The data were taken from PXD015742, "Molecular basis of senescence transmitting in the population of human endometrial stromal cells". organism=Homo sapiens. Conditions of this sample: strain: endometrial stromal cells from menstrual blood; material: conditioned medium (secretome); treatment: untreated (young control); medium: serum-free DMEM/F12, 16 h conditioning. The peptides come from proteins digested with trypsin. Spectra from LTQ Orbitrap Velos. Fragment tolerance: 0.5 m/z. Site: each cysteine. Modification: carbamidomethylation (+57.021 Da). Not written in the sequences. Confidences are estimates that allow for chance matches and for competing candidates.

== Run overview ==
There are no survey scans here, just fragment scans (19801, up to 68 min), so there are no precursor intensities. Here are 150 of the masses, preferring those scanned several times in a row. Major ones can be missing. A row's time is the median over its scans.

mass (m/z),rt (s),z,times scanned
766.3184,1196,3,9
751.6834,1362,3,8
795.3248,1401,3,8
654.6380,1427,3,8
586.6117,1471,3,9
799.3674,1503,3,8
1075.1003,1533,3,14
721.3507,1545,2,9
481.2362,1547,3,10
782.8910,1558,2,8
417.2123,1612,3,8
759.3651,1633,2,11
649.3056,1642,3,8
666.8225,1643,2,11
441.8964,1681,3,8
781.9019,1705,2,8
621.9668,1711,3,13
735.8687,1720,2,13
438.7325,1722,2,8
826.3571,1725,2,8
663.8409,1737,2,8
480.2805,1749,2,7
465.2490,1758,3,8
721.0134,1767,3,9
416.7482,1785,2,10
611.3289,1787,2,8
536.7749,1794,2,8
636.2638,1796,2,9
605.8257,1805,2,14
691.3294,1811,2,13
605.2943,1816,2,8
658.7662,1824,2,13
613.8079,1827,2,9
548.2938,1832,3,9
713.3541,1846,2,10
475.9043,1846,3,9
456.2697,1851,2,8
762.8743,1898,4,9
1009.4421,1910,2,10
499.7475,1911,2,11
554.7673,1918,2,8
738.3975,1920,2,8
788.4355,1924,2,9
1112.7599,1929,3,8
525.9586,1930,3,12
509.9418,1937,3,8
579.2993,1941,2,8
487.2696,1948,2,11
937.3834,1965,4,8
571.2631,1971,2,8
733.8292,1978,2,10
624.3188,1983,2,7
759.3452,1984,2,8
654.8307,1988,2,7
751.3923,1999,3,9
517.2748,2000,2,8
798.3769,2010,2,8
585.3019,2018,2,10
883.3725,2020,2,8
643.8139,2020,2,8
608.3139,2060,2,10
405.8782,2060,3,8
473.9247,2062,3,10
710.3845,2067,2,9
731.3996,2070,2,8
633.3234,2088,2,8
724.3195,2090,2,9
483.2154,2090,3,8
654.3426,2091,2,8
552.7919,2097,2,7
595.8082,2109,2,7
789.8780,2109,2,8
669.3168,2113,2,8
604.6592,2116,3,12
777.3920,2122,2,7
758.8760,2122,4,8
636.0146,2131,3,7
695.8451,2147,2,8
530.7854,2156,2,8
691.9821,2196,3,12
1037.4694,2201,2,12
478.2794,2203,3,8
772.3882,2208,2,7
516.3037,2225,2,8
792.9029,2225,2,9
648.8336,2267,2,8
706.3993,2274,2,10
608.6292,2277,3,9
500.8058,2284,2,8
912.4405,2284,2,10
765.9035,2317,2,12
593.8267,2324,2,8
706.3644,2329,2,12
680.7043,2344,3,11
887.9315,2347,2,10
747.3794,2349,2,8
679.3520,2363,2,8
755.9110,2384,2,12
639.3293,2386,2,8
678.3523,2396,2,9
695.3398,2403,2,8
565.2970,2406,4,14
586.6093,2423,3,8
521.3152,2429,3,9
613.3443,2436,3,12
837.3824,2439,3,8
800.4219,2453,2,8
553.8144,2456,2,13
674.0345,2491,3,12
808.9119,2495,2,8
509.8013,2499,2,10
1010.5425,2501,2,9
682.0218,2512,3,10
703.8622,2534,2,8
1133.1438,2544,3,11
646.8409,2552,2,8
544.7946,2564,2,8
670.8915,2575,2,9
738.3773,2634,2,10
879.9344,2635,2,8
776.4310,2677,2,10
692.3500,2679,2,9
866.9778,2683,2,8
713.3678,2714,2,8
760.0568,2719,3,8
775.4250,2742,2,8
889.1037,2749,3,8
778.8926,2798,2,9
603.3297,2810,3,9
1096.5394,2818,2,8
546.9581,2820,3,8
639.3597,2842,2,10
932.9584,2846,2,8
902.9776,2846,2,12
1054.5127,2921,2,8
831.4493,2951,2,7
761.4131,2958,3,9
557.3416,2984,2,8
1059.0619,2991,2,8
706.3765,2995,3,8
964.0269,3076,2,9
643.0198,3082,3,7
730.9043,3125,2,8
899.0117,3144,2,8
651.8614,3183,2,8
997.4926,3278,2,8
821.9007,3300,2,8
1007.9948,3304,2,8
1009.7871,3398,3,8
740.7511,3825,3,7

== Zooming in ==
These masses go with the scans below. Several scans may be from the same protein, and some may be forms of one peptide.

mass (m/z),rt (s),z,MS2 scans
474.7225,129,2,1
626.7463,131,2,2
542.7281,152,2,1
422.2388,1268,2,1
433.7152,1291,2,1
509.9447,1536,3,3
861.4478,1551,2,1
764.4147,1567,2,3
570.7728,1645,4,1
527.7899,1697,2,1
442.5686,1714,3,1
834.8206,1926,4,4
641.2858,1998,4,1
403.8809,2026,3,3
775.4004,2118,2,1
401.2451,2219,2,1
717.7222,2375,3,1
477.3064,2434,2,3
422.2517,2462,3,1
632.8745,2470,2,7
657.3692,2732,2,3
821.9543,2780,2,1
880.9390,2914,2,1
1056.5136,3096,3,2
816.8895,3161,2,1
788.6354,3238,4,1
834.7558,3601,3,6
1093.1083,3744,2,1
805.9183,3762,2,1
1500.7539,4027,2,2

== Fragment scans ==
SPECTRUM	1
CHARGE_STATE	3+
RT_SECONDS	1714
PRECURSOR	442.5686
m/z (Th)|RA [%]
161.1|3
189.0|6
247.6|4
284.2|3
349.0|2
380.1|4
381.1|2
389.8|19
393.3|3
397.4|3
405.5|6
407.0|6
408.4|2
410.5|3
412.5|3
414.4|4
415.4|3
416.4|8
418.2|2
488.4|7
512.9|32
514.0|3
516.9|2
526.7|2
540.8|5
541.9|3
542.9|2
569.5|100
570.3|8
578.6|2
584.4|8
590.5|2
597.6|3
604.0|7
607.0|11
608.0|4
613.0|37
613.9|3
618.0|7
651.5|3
Assignments: 161.1 -> a2+; 189.0 -> b2+; 488.4 -> y4+; 512.9 -> y8++; 569.5 -> y9++; 613.0 -> y10++; 651.5 -> y5+
Top hit: TSLMNQYVNKK - highly likely, 90%; alternatively TPTLRTSMYQK - less likely, 5%
More than one sequence is compatible with the scan.

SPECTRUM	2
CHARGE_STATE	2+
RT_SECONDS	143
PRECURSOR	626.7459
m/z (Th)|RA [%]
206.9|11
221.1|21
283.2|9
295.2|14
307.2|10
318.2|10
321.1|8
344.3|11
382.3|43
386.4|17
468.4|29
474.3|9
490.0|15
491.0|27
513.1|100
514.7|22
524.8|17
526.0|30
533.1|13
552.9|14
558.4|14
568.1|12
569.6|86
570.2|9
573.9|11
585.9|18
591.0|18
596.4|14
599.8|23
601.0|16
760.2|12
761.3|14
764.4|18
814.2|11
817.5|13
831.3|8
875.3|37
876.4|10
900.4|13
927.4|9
Assignments: 307.2 -> y2+; 318.2 -> b3+; 382.3 -> y7++; 468.4 -> y9++; 490.0 -> b5+; 526.0 -> y10++; 569.6 -> y11++; 760.2 -> b8+; 875.3 -> b9+; 876.4 -> b9+ iso1
Top hit: DSDGDGRGDACK - almost certain, 99%

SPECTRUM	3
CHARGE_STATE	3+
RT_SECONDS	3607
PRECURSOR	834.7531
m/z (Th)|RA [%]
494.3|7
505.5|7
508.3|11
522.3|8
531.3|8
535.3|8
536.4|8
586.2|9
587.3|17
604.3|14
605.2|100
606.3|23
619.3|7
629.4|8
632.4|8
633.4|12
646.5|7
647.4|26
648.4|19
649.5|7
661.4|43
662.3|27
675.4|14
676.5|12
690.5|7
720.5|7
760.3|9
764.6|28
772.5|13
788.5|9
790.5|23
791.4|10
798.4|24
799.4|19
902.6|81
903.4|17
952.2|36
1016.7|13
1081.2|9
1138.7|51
Assignments: 760.3 -> y6+; 764.6 -> y13++; 902.6 -> y15++; 952.2 -> y16++; 1016.7 -> y17++; 1081.2 -> y18++; 1138.7 -> y19++
Top hit: ILDEEVFEGDIQQLLFVSDHR - highly likely, 85%

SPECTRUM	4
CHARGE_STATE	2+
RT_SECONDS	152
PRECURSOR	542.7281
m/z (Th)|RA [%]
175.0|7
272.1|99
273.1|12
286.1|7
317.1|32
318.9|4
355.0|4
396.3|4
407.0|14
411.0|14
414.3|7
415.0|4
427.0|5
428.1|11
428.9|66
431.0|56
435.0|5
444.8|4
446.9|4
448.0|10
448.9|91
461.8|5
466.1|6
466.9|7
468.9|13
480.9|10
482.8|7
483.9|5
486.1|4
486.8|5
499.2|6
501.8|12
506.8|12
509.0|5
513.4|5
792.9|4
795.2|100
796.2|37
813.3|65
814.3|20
Assignments: 175.0 -> y1+; 272.1 -> y2+; 795.2 -> b7-H2O+; 796.2 -> b7-H2O+ iso1; 813.3 -> b7+; 814.3 -> b7+ iso1
Top hit: EPCHSSDPR - more likely than not, 80%

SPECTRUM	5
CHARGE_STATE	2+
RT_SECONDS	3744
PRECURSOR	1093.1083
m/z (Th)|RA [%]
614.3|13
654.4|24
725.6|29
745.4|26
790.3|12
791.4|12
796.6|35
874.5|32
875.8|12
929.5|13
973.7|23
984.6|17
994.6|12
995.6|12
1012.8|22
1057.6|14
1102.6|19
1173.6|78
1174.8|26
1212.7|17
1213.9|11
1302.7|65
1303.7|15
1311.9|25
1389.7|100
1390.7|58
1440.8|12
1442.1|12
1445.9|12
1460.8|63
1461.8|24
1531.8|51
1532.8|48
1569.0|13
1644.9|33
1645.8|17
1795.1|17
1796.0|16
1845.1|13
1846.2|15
Assignments: 654.4 -> b6+; 725.6 -> b7+; 745.4 -> y6+; 796.6 -> b8+; 874.5 -> y7+; 973.7 -> y8+; 984.6 -> a10+; 994.6 -> b10-H2O+; 995.6 -> b10-NH3+; 1102.6 -> y9+; 1173.6 -> y10+; 1212.7 -> b12+; 1213.9 -> b12+ iso1; 1302.7 -> y11+; 1303.7 -> y11+ iso1; 1311.9 -> b13+; 1389.7 -> y12+; 1390.7 -> y12+ iso1; 1440.8 -> b14+; 1460.8 -> y13+; 1461.8 -> y13+ iso1; 1531.8 -> y14+; 1532.8 -> y14+ iso1; 1569.0 -> b15+; 1644.9 -> y15+; 1645.8 -> y15+ iso1; 1795.1 -> b17+; 1796.0 -> b17+ iso1; 1845.1 -> y17+; 1846.2 -> y17+ iso1
Top hit: KIVSLLAASEAEVEQLLSER - almost certain, 99%

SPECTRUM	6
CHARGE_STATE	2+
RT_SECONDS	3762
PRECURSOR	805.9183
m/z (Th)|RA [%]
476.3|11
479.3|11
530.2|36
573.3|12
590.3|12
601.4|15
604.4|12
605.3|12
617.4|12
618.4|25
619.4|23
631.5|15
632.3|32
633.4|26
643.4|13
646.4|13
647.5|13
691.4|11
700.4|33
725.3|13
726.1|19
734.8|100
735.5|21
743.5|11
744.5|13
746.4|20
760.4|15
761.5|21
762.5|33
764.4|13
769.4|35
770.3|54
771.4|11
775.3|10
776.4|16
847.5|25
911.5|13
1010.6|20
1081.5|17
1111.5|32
Assignments: 530.2 -> y4+; 573.3 -> a6+; 601.4 -> b6+; 643.4 -> y5+; 700.4 -> y6+; 734.8 -> y12++; 746.4 -> b7-H2O+; 764.4 -> b7+; 770.3 -> y13++; 847.5 -> y7+; 911.5 -> b8+; 1010.6 -> y8+; 1081.5 -> b10+; 1111.5 -> y9+
Top hit: AAPFLTYFGLFQVH - almost certain, 99%

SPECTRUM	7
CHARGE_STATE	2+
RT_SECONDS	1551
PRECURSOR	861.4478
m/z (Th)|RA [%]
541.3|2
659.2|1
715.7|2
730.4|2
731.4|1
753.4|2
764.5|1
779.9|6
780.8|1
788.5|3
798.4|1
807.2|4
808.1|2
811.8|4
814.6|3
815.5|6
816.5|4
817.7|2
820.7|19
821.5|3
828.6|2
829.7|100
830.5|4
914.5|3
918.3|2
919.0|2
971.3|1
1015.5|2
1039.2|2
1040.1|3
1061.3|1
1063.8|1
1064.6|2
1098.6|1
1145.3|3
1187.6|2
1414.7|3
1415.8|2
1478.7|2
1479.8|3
Assignments: 730.4 -> b7+; 788.5 -> b16++; 815.5 -> a8+; 914.5 -> b9+; 1015.5 -> b10+; 1098.6 -> b11-H2O+; 1187.6 -> b12+
Top hit: RSQTVSAIATTAM[Oxidation]GSPK - highly likely, 90%

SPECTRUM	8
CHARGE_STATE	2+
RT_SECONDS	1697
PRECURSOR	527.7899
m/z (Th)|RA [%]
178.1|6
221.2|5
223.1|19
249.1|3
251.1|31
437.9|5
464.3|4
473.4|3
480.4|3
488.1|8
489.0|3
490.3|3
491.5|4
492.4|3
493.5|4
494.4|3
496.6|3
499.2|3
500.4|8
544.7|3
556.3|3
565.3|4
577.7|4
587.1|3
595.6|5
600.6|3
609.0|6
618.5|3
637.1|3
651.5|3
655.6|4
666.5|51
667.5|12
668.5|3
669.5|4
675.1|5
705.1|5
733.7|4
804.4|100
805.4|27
Assignments: 223.1 -> a2+; 251.1 -> b2+; 464.3 -> b4+; 666.5 -> b6+; 667.5 -> b6+ iso1; 804.4 -> y7+; 805.4 -> y7+ iso1
Top hit: HIVNMAIEK - almost certain, 99%

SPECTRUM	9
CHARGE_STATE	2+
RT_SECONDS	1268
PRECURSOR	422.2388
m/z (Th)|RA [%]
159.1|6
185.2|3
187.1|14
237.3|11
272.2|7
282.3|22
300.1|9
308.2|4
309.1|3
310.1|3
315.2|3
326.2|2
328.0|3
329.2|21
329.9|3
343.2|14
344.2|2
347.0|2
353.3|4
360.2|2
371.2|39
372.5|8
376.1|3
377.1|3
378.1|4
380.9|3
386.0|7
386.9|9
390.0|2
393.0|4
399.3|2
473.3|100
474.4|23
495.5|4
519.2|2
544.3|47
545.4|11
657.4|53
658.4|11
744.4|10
Assignments: 159.1 -> a2+; 187.1 -> b2+; 237.3 -> y4++; 272.2 -> a3+; 282.3 -> b3-H2O+; 300.1 -> b3+; 329.2 -> y6++; 343.2 -> a4+; 353.3 -> b4-H2O+; 371.2 -> b4+; 376.1 -> y3+; 473.3 -> y4+; 474.4 -> y4+ iso1; 544.3 -> y5+; 545.4 -> y5+ iso1; 657.4 -> y6+; 658.4 -> y6+ iso1; 744.4 -> y7+
Top hit: VSLAPNSR - highly likely, 90%

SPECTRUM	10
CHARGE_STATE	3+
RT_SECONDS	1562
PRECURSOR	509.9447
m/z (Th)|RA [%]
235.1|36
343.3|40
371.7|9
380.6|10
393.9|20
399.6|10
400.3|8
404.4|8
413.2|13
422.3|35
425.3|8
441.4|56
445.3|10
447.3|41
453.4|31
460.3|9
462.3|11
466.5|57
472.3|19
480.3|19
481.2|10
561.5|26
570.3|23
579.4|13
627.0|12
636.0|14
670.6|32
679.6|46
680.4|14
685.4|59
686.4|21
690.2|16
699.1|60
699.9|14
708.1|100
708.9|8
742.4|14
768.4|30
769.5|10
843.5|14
Assignments: 343.3 -> y5++ or a4+; 371.7 -> b7++; 393.9 -> y6++; 413.2 -> b8-H2O++; 422.3 -> b8++; 425.3 -> y3+; 453.4 -> y11+++ or y7-H2O++; 480.3 -> a5+; 570.3 -> y4-H2O+ or y9-H2O++; 579.4 -> y9++; 627.0 -> y10-H2O++; 636.0 -> y10++; 679.6 -> y11++; 685.4 -> y5+; 686.4 -> y5+ iso1; 708.1 -> y12++; 742.4 -> b7+; 843.5 -> b8+
Top hit: LGSLHPHTPYHIR - almost certain, 99%

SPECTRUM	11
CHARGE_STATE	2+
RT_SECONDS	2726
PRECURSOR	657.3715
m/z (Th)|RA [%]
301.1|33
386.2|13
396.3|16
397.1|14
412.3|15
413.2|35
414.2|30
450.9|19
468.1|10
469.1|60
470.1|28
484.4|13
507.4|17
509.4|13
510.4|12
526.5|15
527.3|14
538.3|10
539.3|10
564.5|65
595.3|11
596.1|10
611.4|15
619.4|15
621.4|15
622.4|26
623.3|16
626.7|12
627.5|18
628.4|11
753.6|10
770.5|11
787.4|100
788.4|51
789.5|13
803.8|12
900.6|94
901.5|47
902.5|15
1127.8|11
Assignments: 301.1 -> b3+; 386.2 -> a4+; 396.3 -> b4-H2O+ or y3-NH3+; 413.2 -> y3+; 414.2 -> b4+; 450.9 -> y7++; 507.4 -> y8++; 564.5 -> y9++; 622.4 -> y5-H2O+; 770.5 -> b7-H2O+ or y6-NH3+; 787.4 -> y6+; 900.6 -> y7+
Top hit: SVNILFNLTHR - almost certain, 99%

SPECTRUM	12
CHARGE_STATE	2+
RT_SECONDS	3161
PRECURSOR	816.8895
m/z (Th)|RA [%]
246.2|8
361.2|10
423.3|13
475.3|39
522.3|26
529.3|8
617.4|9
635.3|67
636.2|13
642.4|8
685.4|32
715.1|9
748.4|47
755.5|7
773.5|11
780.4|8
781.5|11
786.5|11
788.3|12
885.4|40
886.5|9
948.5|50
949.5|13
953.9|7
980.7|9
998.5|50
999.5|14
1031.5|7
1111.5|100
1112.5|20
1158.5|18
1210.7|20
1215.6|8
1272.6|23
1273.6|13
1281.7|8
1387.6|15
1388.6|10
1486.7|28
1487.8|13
Assignments: 246.2 -> y2+; 361.2 -> y3+; 423.3 -> b4+; 475.3 -> y5+; 522.3 -> b5+; 617.4 -> y6-H2O+; 635.3 -> y6+; 636.2 -> y6+ iso1; 685.4 -> b6+; 715.1 -> y13++; 748.4 -> y7+; 788.3 -> y14++; 885.4 -> b8+; 886.5 -> b8+ iso1; 948.5 -> y9+; 949.5 -> y9+ iso1; 980.7 -> b9-H2O+; 998.5 -> b9+; 999.5 -> b9+ iso1; 1111.5 -> y10+; 1112.5 -> y10+ iso1; 1158.5 -> b10+; 1210.7 -> y11+; 1215.6 -> b11+; 1272.6 -> b12+; 1273.6 -> b12+ iso1; 1281.7 -> y12+; 1387.6 -> b13+; 1388.6 -> b13+ iso1; 1486.7 -> b14+; 1487.8 -> b14+ iso1
Top hit: GFFAVYEAICGGDVK - almost certain, 99%

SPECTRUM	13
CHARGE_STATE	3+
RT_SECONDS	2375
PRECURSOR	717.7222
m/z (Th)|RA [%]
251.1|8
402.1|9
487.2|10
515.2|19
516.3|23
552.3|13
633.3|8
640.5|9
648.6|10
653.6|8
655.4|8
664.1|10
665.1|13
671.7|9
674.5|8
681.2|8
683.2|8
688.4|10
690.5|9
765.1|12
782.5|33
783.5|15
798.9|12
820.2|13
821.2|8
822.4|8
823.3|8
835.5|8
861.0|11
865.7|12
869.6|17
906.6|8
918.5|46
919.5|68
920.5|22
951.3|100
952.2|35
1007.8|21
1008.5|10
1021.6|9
Assignments: 251.1 -> b2+; 782.5 -> y6+; 783.5 -> y6+ iso1; 820.2 -> y13++; 822.4 -> b7-NH3+; 869.6 -> y14++; 951.3 -> y15++; 1007.8 -> y16++
Top hit: HLYVLVNLCEKPYPLHR - highly likely, 90%

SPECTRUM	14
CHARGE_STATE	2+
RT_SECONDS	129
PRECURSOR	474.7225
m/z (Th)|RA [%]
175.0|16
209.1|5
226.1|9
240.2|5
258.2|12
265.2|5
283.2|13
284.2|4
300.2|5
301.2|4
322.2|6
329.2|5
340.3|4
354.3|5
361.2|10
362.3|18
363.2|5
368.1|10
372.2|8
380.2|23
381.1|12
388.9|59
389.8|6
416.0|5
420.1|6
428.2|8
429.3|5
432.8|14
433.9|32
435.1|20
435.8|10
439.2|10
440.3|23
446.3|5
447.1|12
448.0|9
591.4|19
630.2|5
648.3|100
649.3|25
Assignments: 175.0 -> y1+; 283.2 -> b3-H2O+; 340.3 -> b4-H2O+; 361.2 -> y3+; 388.9 -> y7++; 446.3 -> y8++; 591.4 -> y5+; 630.2 -> y6-H2O+; 648.3 -> y6+; 649.3 -> y6+ iso1
Top hit: GDKGETGER - highly likely, 90%; alternatively VSNAEEGSR - less likely, 5%
More than one sequence is compatible with the scan.

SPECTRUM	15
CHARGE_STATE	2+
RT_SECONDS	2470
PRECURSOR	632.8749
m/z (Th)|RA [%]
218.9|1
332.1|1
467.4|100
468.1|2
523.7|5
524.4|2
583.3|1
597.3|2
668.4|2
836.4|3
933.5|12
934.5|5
Assignments: 332.1 -> b3+; 467.4 -> y9++; 523.7 -> y10++; 597.3 -> b6+; 668.4 -> y6+; 836.4 -> y8+; 933.5 -> y9+; 934.5 -> y9+ iso1
Top hit: AFIPPAPVLPSR - highly likely, 90%

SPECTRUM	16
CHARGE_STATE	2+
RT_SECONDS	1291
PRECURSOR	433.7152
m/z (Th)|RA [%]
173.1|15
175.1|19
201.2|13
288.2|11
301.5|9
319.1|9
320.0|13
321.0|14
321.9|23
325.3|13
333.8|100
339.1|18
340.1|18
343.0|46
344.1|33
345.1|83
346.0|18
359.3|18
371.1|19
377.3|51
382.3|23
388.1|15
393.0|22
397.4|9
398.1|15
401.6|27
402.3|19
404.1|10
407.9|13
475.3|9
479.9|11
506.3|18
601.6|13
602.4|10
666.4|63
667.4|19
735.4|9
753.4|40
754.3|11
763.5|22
Assignments: 173.1 -> a2+; 175.1 -> y1+; 201.2 -> b2+; 288.2 -> y2+; 333.8 -> y5++; 359.3 -> y3+; 377.3 -> y6++; 506.3 -> y4+; 666.4 -> y5+; 667.4 -> y5+ iso1; 753.4 -> y6+; 754.3 -> y6+ iso1
Top hit: LSCM[Oxidation]AIR - almost certain, 99%

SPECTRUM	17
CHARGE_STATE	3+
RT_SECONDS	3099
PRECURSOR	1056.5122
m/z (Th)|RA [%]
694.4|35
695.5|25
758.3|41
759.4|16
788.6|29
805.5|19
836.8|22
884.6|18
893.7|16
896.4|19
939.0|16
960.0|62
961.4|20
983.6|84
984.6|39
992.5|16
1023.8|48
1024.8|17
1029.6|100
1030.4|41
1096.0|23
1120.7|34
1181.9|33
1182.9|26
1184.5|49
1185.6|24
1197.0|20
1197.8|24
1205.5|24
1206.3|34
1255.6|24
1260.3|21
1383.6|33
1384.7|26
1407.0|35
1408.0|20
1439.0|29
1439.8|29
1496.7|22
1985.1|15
Assignments: 758.3 -> y5+; 759.4 -> y5+ iso1; 788.6 -> y21+++; 805.5 -> y14++ or b6+; 836.8 -> b14++; 983.6 -> b18-H2O++; 992.5 -> b18++; 1096.0 -> b20-NH3++ or b20-H2O++; 1181.9 -> y21++; 1184.5 -> y9+; 1185.6 -> y9+ iso1; 1197.0 -> b22-H2O++ or b22-NH3++; 1205.5 -> b22++; 1255.6 -> y10+; 1260.3 -> y22++; 1383.6 -> y12+; 1439.0 -> y25++; 1496.7 -> y13+
Top hit: QYPLFRPPAQWSSLLGAAHSSDYSM[Oxidation]WR - highly likely, 90%

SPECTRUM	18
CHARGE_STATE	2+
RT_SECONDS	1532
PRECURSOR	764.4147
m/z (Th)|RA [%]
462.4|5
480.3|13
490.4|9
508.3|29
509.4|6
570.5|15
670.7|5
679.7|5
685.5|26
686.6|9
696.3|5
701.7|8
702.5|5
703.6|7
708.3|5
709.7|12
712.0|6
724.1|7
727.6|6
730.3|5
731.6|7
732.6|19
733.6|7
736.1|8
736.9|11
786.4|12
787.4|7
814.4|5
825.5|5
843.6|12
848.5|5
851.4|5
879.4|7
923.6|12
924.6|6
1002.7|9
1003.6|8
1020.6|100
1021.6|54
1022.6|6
Assignments: 480.3 -> a5+; 490.4 -> b5-H2O+; 508.3 -> b5+; 509.4 -> b5+ iso1; 570.5 -> y9-H2O++ or y4-H2O+; 685.5 -> y5+; 686.6 -> y5+ iso1; 786.4 -> y6+; 787.4 -> y6+ iso1; 825.5 -> b8-H2O+; 843.6 -> b8+; 923.6 -> y7+; 924.6 -> y7+ iso1; 1002.7 -> y8-H2O+; 1020.6 -> y8+; 1021.6 -> y8+ iso1
Top hit: LGSLHPHTPYHIR - almost certain, 99%

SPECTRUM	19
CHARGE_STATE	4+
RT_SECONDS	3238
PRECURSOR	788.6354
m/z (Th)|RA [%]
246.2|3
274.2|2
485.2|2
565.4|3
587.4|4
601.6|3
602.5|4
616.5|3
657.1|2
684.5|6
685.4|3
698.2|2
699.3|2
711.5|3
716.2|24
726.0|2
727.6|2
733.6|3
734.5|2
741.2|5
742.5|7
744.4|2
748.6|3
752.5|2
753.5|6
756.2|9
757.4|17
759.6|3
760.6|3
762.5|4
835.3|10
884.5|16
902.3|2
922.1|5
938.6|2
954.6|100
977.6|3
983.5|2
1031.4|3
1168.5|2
Assignments: 274.2 -> b2-H2O+; 485.2 -> b4-NH3+; 742.5 -> y5+; 835.3 -> y22+++; 954.6 -> y25+++; 977.6 -> y17++; 1031.4 -> y8+; 1168.5 -> y9+
Top hit: QYPLFRPPAQWSSLLGAAHSSDYSMWR - highly likely, 90%

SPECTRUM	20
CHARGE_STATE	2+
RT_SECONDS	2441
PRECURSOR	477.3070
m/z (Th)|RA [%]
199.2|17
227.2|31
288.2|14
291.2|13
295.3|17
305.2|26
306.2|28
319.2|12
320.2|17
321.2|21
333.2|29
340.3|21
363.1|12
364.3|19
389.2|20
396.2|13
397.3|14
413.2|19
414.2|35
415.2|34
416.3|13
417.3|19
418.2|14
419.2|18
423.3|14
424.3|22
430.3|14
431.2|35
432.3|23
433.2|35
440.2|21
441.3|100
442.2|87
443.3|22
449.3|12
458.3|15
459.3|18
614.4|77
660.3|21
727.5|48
Assignments: no assignments
Top hit: no peptide assigned

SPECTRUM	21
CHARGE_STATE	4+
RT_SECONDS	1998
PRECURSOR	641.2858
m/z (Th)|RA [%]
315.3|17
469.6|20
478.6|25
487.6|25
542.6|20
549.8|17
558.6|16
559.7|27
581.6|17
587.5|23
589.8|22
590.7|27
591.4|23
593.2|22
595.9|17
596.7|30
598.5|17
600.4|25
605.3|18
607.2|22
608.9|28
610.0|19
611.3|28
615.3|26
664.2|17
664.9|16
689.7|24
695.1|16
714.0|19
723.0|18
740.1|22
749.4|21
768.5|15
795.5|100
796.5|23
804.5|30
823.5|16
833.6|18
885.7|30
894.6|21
Assignments: 315.3 -> y6++; 689.7 -> y12++; 723.0 -> b12++; 740.1 -> y13++; 795.5 -> b13-H2O++ or y14-H2O++; 804.5 -> y14++ or b13++
Top hit: VFCNM[Oxidation]ETGETCVYPTQPSVAQK - highly likely, 90%

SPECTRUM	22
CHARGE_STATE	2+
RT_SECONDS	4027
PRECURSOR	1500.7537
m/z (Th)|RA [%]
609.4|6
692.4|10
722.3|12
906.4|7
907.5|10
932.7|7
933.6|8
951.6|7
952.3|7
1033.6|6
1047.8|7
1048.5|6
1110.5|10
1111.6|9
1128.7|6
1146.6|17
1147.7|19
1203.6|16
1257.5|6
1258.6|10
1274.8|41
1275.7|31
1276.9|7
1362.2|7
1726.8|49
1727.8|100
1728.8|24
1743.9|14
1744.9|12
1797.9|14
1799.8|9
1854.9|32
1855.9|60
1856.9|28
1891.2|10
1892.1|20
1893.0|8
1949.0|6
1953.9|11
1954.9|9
Assignments: 692.4 -> y6+; 722.3 -> b7+; 906.4 -> y8+; 932.7 -> b9+; 1047.8 -> b10+; 1110.5 -> y10+; 1111.6 -> y10+ iso1; 1128.7 -> b11-H2O+; 1146.6 -> b11+; 1203.6 -> b12+; 1257.5 -> y11+; 1274.8 -> b13+; 1275.7 -> b13+ iso1; 1726.8 -> y15+; 1743.9 -> b17+; 1744.9 -> b17+ iso1; 1797.9 -> y16+; 1854.9 -> y17+; 1891.2 -> b18+; 1953.9 -> y18+; 1954.9 -> y18+ iso1
Top hit: LPIIDVAPLDVGAPDQEFGFDVGPVCFL - highly likely, 90%

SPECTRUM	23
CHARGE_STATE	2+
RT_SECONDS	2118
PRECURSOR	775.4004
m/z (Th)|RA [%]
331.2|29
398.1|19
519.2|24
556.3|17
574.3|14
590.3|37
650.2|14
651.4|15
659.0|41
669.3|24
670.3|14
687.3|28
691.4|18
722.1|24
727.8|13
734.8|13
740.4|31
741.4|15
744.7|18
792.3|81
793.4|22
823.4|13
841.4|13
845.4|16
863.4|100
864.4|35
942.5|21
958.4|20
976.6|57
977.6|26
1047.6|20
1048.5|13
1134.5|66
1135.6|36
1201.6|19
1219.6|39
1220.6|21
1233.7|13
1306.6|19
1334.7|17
Assignments: 331.2 -> y3+; 398.1 -> b4-H2O+; 519.2 -> y5+; 556.3 -> b6-H2O+; 574.3 -> b6+; 590.3 -> y6+; 659.0 -> y14-H2O++; 669.3 -> b7-H2O+; 687.3 -> b7+; 691.4 -> y7+; 740.4 -> b8-H2O+; 741.4 -> b8-H2O+ iso1; 792.3 -> y8+; 793.4 -> y8+ iso1; 841.4 -> b9-H2O+; 845.4 -> y9-H2O+; 863.4 -> y9+; 864.4 -> y9+ iso1; 942.5 -> b10-H2O+; 958.4 -> y10-H2O+; 976.6 -> y10+; 977.6 -> y10+ iso1; 1047.6 -> y11+; 1048.5 -> y11+ iso1; 1134.5 -> y12+; 1135.6 -> y12+ iso1; 1201.6 -> b13-H2O+; 1219.6 -> b13+; 1220.6 -> b13+ iso1; 1233.7 -> y13+; 1306.6 -> b14+; 1334.7 -> y14+
Top hit: SQTVSAIATTAMGSPK - almost certain, 99%

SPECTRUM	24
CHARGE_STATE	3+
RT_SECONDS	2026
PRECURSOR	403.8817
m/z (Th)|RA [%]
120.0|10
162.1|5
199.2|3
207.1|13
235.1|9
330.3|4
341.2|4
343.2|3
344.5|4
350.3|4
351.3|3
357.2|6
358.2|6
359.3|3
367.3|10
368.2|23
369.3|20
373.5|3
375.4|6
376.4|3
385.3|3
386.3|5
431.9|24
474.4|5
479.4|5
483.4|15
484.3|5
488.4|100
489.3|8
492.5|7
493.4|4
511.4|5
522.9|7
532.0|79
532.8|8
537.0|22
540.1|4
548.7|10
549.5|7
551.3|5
Assignments: 120.0 -> F immonium; 431.9 -> b5+; 488.4 -> b11++; 532.0 -> b12++
Top hit: AGGVFTPGAAFSK - highly likely, 85%

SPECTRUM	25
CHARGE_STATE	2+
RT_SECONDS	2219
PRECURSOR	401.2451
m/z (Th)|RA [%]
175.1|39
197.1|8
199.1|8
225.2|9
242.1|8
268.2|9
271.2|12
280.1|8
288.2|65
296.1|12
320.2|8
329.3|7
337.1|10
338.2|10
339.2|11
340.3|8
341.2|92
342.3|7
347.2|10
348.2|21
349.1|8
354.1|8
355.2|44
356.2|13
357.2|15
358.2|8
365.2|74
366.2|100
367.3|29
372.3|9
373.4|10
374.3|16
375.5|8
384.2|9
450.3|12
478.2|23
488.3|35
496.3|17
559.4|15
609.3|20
Assignments: 175.1 -> y1+; 225.2 -> b2-H2O+; 271.2 -> y2-NH3+ or y5-H2O++; 280.1 -> y5++; 288.2 -> y2+; 296.1 -> b3-H2O+; 488.3 -> y4+; 496.3 -> b5-H2O+; 559.4 -> y5+; 609.3 -> b6-H2O+
Top hit: ELASLLR - highly likely, 90%

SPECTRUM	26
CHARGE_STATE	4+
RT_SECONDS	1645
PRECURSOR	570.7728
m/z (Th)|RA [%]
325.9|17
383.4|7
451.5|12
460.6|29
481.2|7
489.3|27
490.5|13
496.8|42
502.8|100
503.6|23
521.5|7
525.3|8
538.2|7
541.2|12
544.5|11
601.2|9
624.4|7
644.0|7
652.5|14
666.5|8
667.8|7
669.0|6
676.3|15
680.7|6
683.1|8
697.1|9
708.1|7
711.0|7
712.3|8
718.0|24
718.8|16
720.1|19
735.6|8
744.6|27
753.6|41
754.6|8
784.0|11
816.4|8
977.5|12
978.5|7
Assignments: 325.9 -> y5++; 383.4 -> y6++; 451.5 -> y11+++; 489.3 -> y8++; 544.5 -> b14+++; 601.2 -> b5+; 652.5 -> b11++; 676.3 -> y11++; 683.1 -> b17+++; 711.0 -> y12-H2O++; 718.0 -> y18+++; 720.1 -> y12++; 784.0 -> y13++; 977.5 -> y8+; 978.5 -> y8+ iso1
Top hit: KDYGHIQSPNYPDDYRPSK - almost certain, 99%

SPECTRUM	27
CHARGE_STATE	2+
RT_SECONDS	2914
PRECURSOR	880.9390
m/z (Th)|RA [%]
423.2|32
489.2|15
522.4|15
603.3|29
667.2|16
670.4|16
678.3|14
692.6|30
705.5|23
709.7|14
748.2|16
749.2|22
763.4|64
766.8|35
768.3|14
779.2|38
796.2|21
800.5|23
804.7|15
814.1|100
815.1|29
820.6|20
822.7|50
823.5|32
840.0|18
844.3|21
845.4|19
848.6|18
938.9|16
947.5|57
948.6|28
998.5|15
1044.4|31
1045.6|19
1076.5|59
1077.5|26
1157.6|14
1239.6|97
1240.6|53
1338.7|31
Compared with scan 12, the neutral mass is about 128.10 Da heavier. Recurring here: that scan's b4+, b5+ and b9+. Shifted by that mass: that scan's y3+ to 489.2 (y4+ here), y5+ to 603.3 (y6+ here), y6+ to 763.4 (y7+ here), y9+ to 1076.5 (y10+ here), y10+ to 1239.6 (y11+ here).
Assignments: 423.2 -> b4+; 489.2 -> y4+; 522.4 -> b5+; 603.3 -> y6+; 667.2 -> b6-H2O+; 705.5 -> y13++; 763.4 -> y7+; 779.2 -> y14++; 947.5 -> y9+; 948.6 -> y9+ iso1; 998.5 -> b9+; 1076.5 -> y10+; 1077.5 -> y10+ iso1; 1239.6 -> y11+; 1240.6 -> y11+ iso1; 1338.7 -> y12+
Top hit: GFFAVYEAICGGDVKK - almost certain, 99%

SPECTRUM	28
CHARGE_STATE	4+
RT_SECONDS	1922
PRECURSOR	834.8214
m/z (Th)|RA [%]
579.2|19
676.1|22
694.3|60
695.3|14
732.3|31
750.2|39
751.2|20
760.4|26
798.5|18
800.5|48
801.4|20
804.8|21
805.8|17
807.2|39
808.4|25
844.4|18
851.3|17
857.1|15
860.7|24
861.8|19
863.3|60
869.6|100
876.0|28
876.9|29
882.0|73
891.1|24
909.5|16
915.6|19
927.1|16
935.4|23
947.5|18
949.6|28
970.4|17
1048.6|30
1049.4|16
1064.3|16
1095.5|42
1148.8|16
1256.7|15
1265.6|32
Assignments: 579.2 -> y5+; 694.3 -> y6+; 695.3 -> y6+ iso1; 750.2 -> b7+; 751.2 -> b7+ iso1; 800.5 -> b14++; 807.2 -> b8+ or y7+; 863.3 -> y22+++; 869.6 -> y15++; 935.4 -> y8+; 949.6 -> y16++; 1064.3 -> y18++; 1095.5 -> b19++; 1265.6 -> y21++ or b22++
Top hit: DTDM[Oxidation]DGVGDQCDNCPLEHNPDQLDSDSDR - highly likely, 90%

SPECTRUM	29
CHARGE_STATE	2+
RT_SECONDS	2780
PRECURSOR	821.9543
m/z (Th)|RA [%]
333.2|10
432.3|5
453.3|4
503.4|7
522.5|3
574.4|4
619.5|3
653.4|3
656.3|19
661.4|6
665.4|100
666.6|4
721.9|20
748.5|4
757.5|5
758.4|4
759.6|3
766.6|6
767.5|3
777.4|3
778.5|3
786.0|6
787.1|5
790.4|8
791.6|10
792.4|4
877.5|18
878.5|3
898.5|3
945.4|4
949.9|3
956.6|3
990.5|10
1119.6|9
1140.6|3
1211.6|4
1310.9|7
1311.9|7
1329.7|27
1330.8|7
Assignments: 333.2 -> y3+; 432.3 -> y4+; 503.4 -> y5+; 574.4 -> y6+; 653.4 -> b6+; 656.3 -> y13-H2O++; 661.4 -> y7+; 665.4 -> y13++; 721.9 -> y14++; 748.5 -> b7-H2O+; 766.6 -> b7+; 767.5 -> b7+ iso1; 790.4 -> y8+; 877.5 -> y9+; 878.5 -> y9+ iso1; 990.5 -> y10+; 1119.6 -> y11+; 1140.6 -> b11+; 1211.6 -> b12+; 1329.7 -> y13+; 1330.8 -> y13+ iso1
Top hit: SLIPIEISESAAVGTR - almost certain, 99%

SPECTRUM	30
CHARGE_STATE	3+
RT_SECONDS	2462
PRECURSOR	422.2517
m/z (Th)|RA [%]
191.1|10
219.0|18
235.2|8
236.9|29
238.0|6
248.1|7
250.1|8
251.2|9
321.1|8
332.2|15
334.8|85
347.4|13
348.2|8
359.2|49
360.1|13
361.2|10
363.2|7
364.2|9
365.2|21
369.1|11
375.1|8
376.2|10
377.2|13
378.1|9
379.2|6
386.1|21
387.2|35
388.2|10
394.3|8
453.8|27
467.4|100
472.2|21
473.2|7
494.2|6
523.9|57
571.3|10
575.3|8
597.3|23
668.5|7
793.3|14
The same neutral mass as scan 15, at another charge and at about the same time. Shared peaks include that scan's b3+, y6+, y9++ and y10++.
Assignments: 191.1 -> a2+; 219.0 -> b2+; 332.2 -> b3+; 334.8 -> y6++; 359.2 -> y3+; 360.1 -> y3+ iso1; 453.8 -> b9++; 467.4 -> y9++; 472.2 -> y4+; 473.2 -> y4+ iso1; 523.9 -> y10++; 571.3 -> y5+; 597.3 -> b6+ or y11++; 668.5 -> y6+; 793.3 -> b8+
Top hit: AFIPPAPVLPSR - almost certain, 99%

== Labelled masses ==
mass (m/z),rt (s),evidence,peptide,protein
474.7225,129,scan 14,GDKGETGER,-
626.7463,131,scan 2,DSDGDGRGDACK,THBS1
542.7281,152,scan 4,EPCHSSDPR (uncertain),"BTD, if the peptide is right"
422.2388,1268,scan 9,VSLAPNSR,-
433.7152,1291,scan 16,LSCM[Oxidation]AIR,BTD
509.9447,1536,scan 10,LGSLHPHTPYHIR,AXL
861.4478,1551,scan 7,RSQTVSAIATTAM[Oxidation]GSPK,TNC
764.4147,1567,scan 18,LGSLHPHTPYHIR,AXL
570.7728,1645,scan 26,KDYGHIQSPNYPDDYRPSK,BMP1
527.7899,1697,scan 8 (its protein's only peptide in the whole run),HIVNMAIEK,DNAH14 (rests on one peptide)
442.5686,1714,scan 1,TSLMNQYVNKK,-
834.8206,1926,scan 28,DTDM[Oxidation]DGVGDQCDNCPLEHNPDQLDSDSDR,THBS1
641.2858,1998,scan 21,VFCNM[Oxidation]ETGETCVYPTQPSVAQK,COL1A1
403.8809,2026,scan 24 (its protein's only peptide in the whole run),AGGVFTPGAAFSK,SCCPDH (rests on one peptide)
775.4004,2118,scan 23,SQTVSAIATTAMGSPK,TNC
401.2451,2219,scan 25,ELASLLR,-
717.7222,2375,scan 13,HLYVLVNLCEKPYPLHR,LGMN
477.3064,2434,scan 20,unknown,-
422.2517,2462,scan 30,AFIPPAPVLPSR,SPON2
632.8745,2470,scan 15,AFIPPAPVLPSR,SPON2
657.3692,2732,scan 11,SVNILFNLTHR,OSMR
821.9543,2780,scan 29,SLIPIEISESAAVGTR,PCDH18
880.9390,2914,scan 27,GFFAVYEAICGGDVKK,BMP1
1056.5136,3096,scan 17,QYPLFRPPAQWSSLLGAAHSSDYSM[Oxidation]WR,SPON2
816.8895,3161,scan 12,GFFAVYEAICGGDVK,BMP1
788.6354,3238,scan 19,QYPLFRPPAQWSSLLGAAHSSDYSMWR,SPON2
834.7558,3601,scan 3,ILDEEVFEGDIQQLLFVSDHR,COL5A1
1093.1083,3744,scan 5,KIVSLLAASEAEVEQLLSER,LGMN
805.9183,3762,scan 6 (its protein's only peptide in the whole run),AAPFLTYFGLFQVH,TNFSF12 (rests on one peptide)
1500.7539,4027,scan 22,LPIIDVAPLDVGAPDQEFGFDVGPVCFL,COL1A1

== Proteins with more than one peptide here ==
- Scans 2 and 28: 2 peptides of Thrombospondin-1 (THBS1, P07996). These scans cover residues 823-851 and 920-931 of its 1170 residues.
- Scans 5 and 13: 2 peptides of Legumain (LGMN, Q99538). These scans cover residues 351-370 and 404-420 of its 433 residues.
- Scans 7 and 23: 2 peptides of Tenascin (TNC, P24821). These scans cover residues 1698-1714 of its 2201 residues.
- Scans 12, 26 and 27: 3 peptides of Bone morphogenetic protein 1 (BMP1, P13497). These scans cover residues 426-459 of its 986 residues.
- Scans 15, 17, 19 and 30: 2 peptides of Spondin-2 (SPON2, Q9BUD6). These scans cover residues 59-85 and 250-261 of its 331 residues.
- Scans 21 and 22: 2 peptides of Collagen alpha-1(I) chain (COL1A1, P02452). These scans cover residues 1289-1310 and 1437-1464 of its 1464 residues.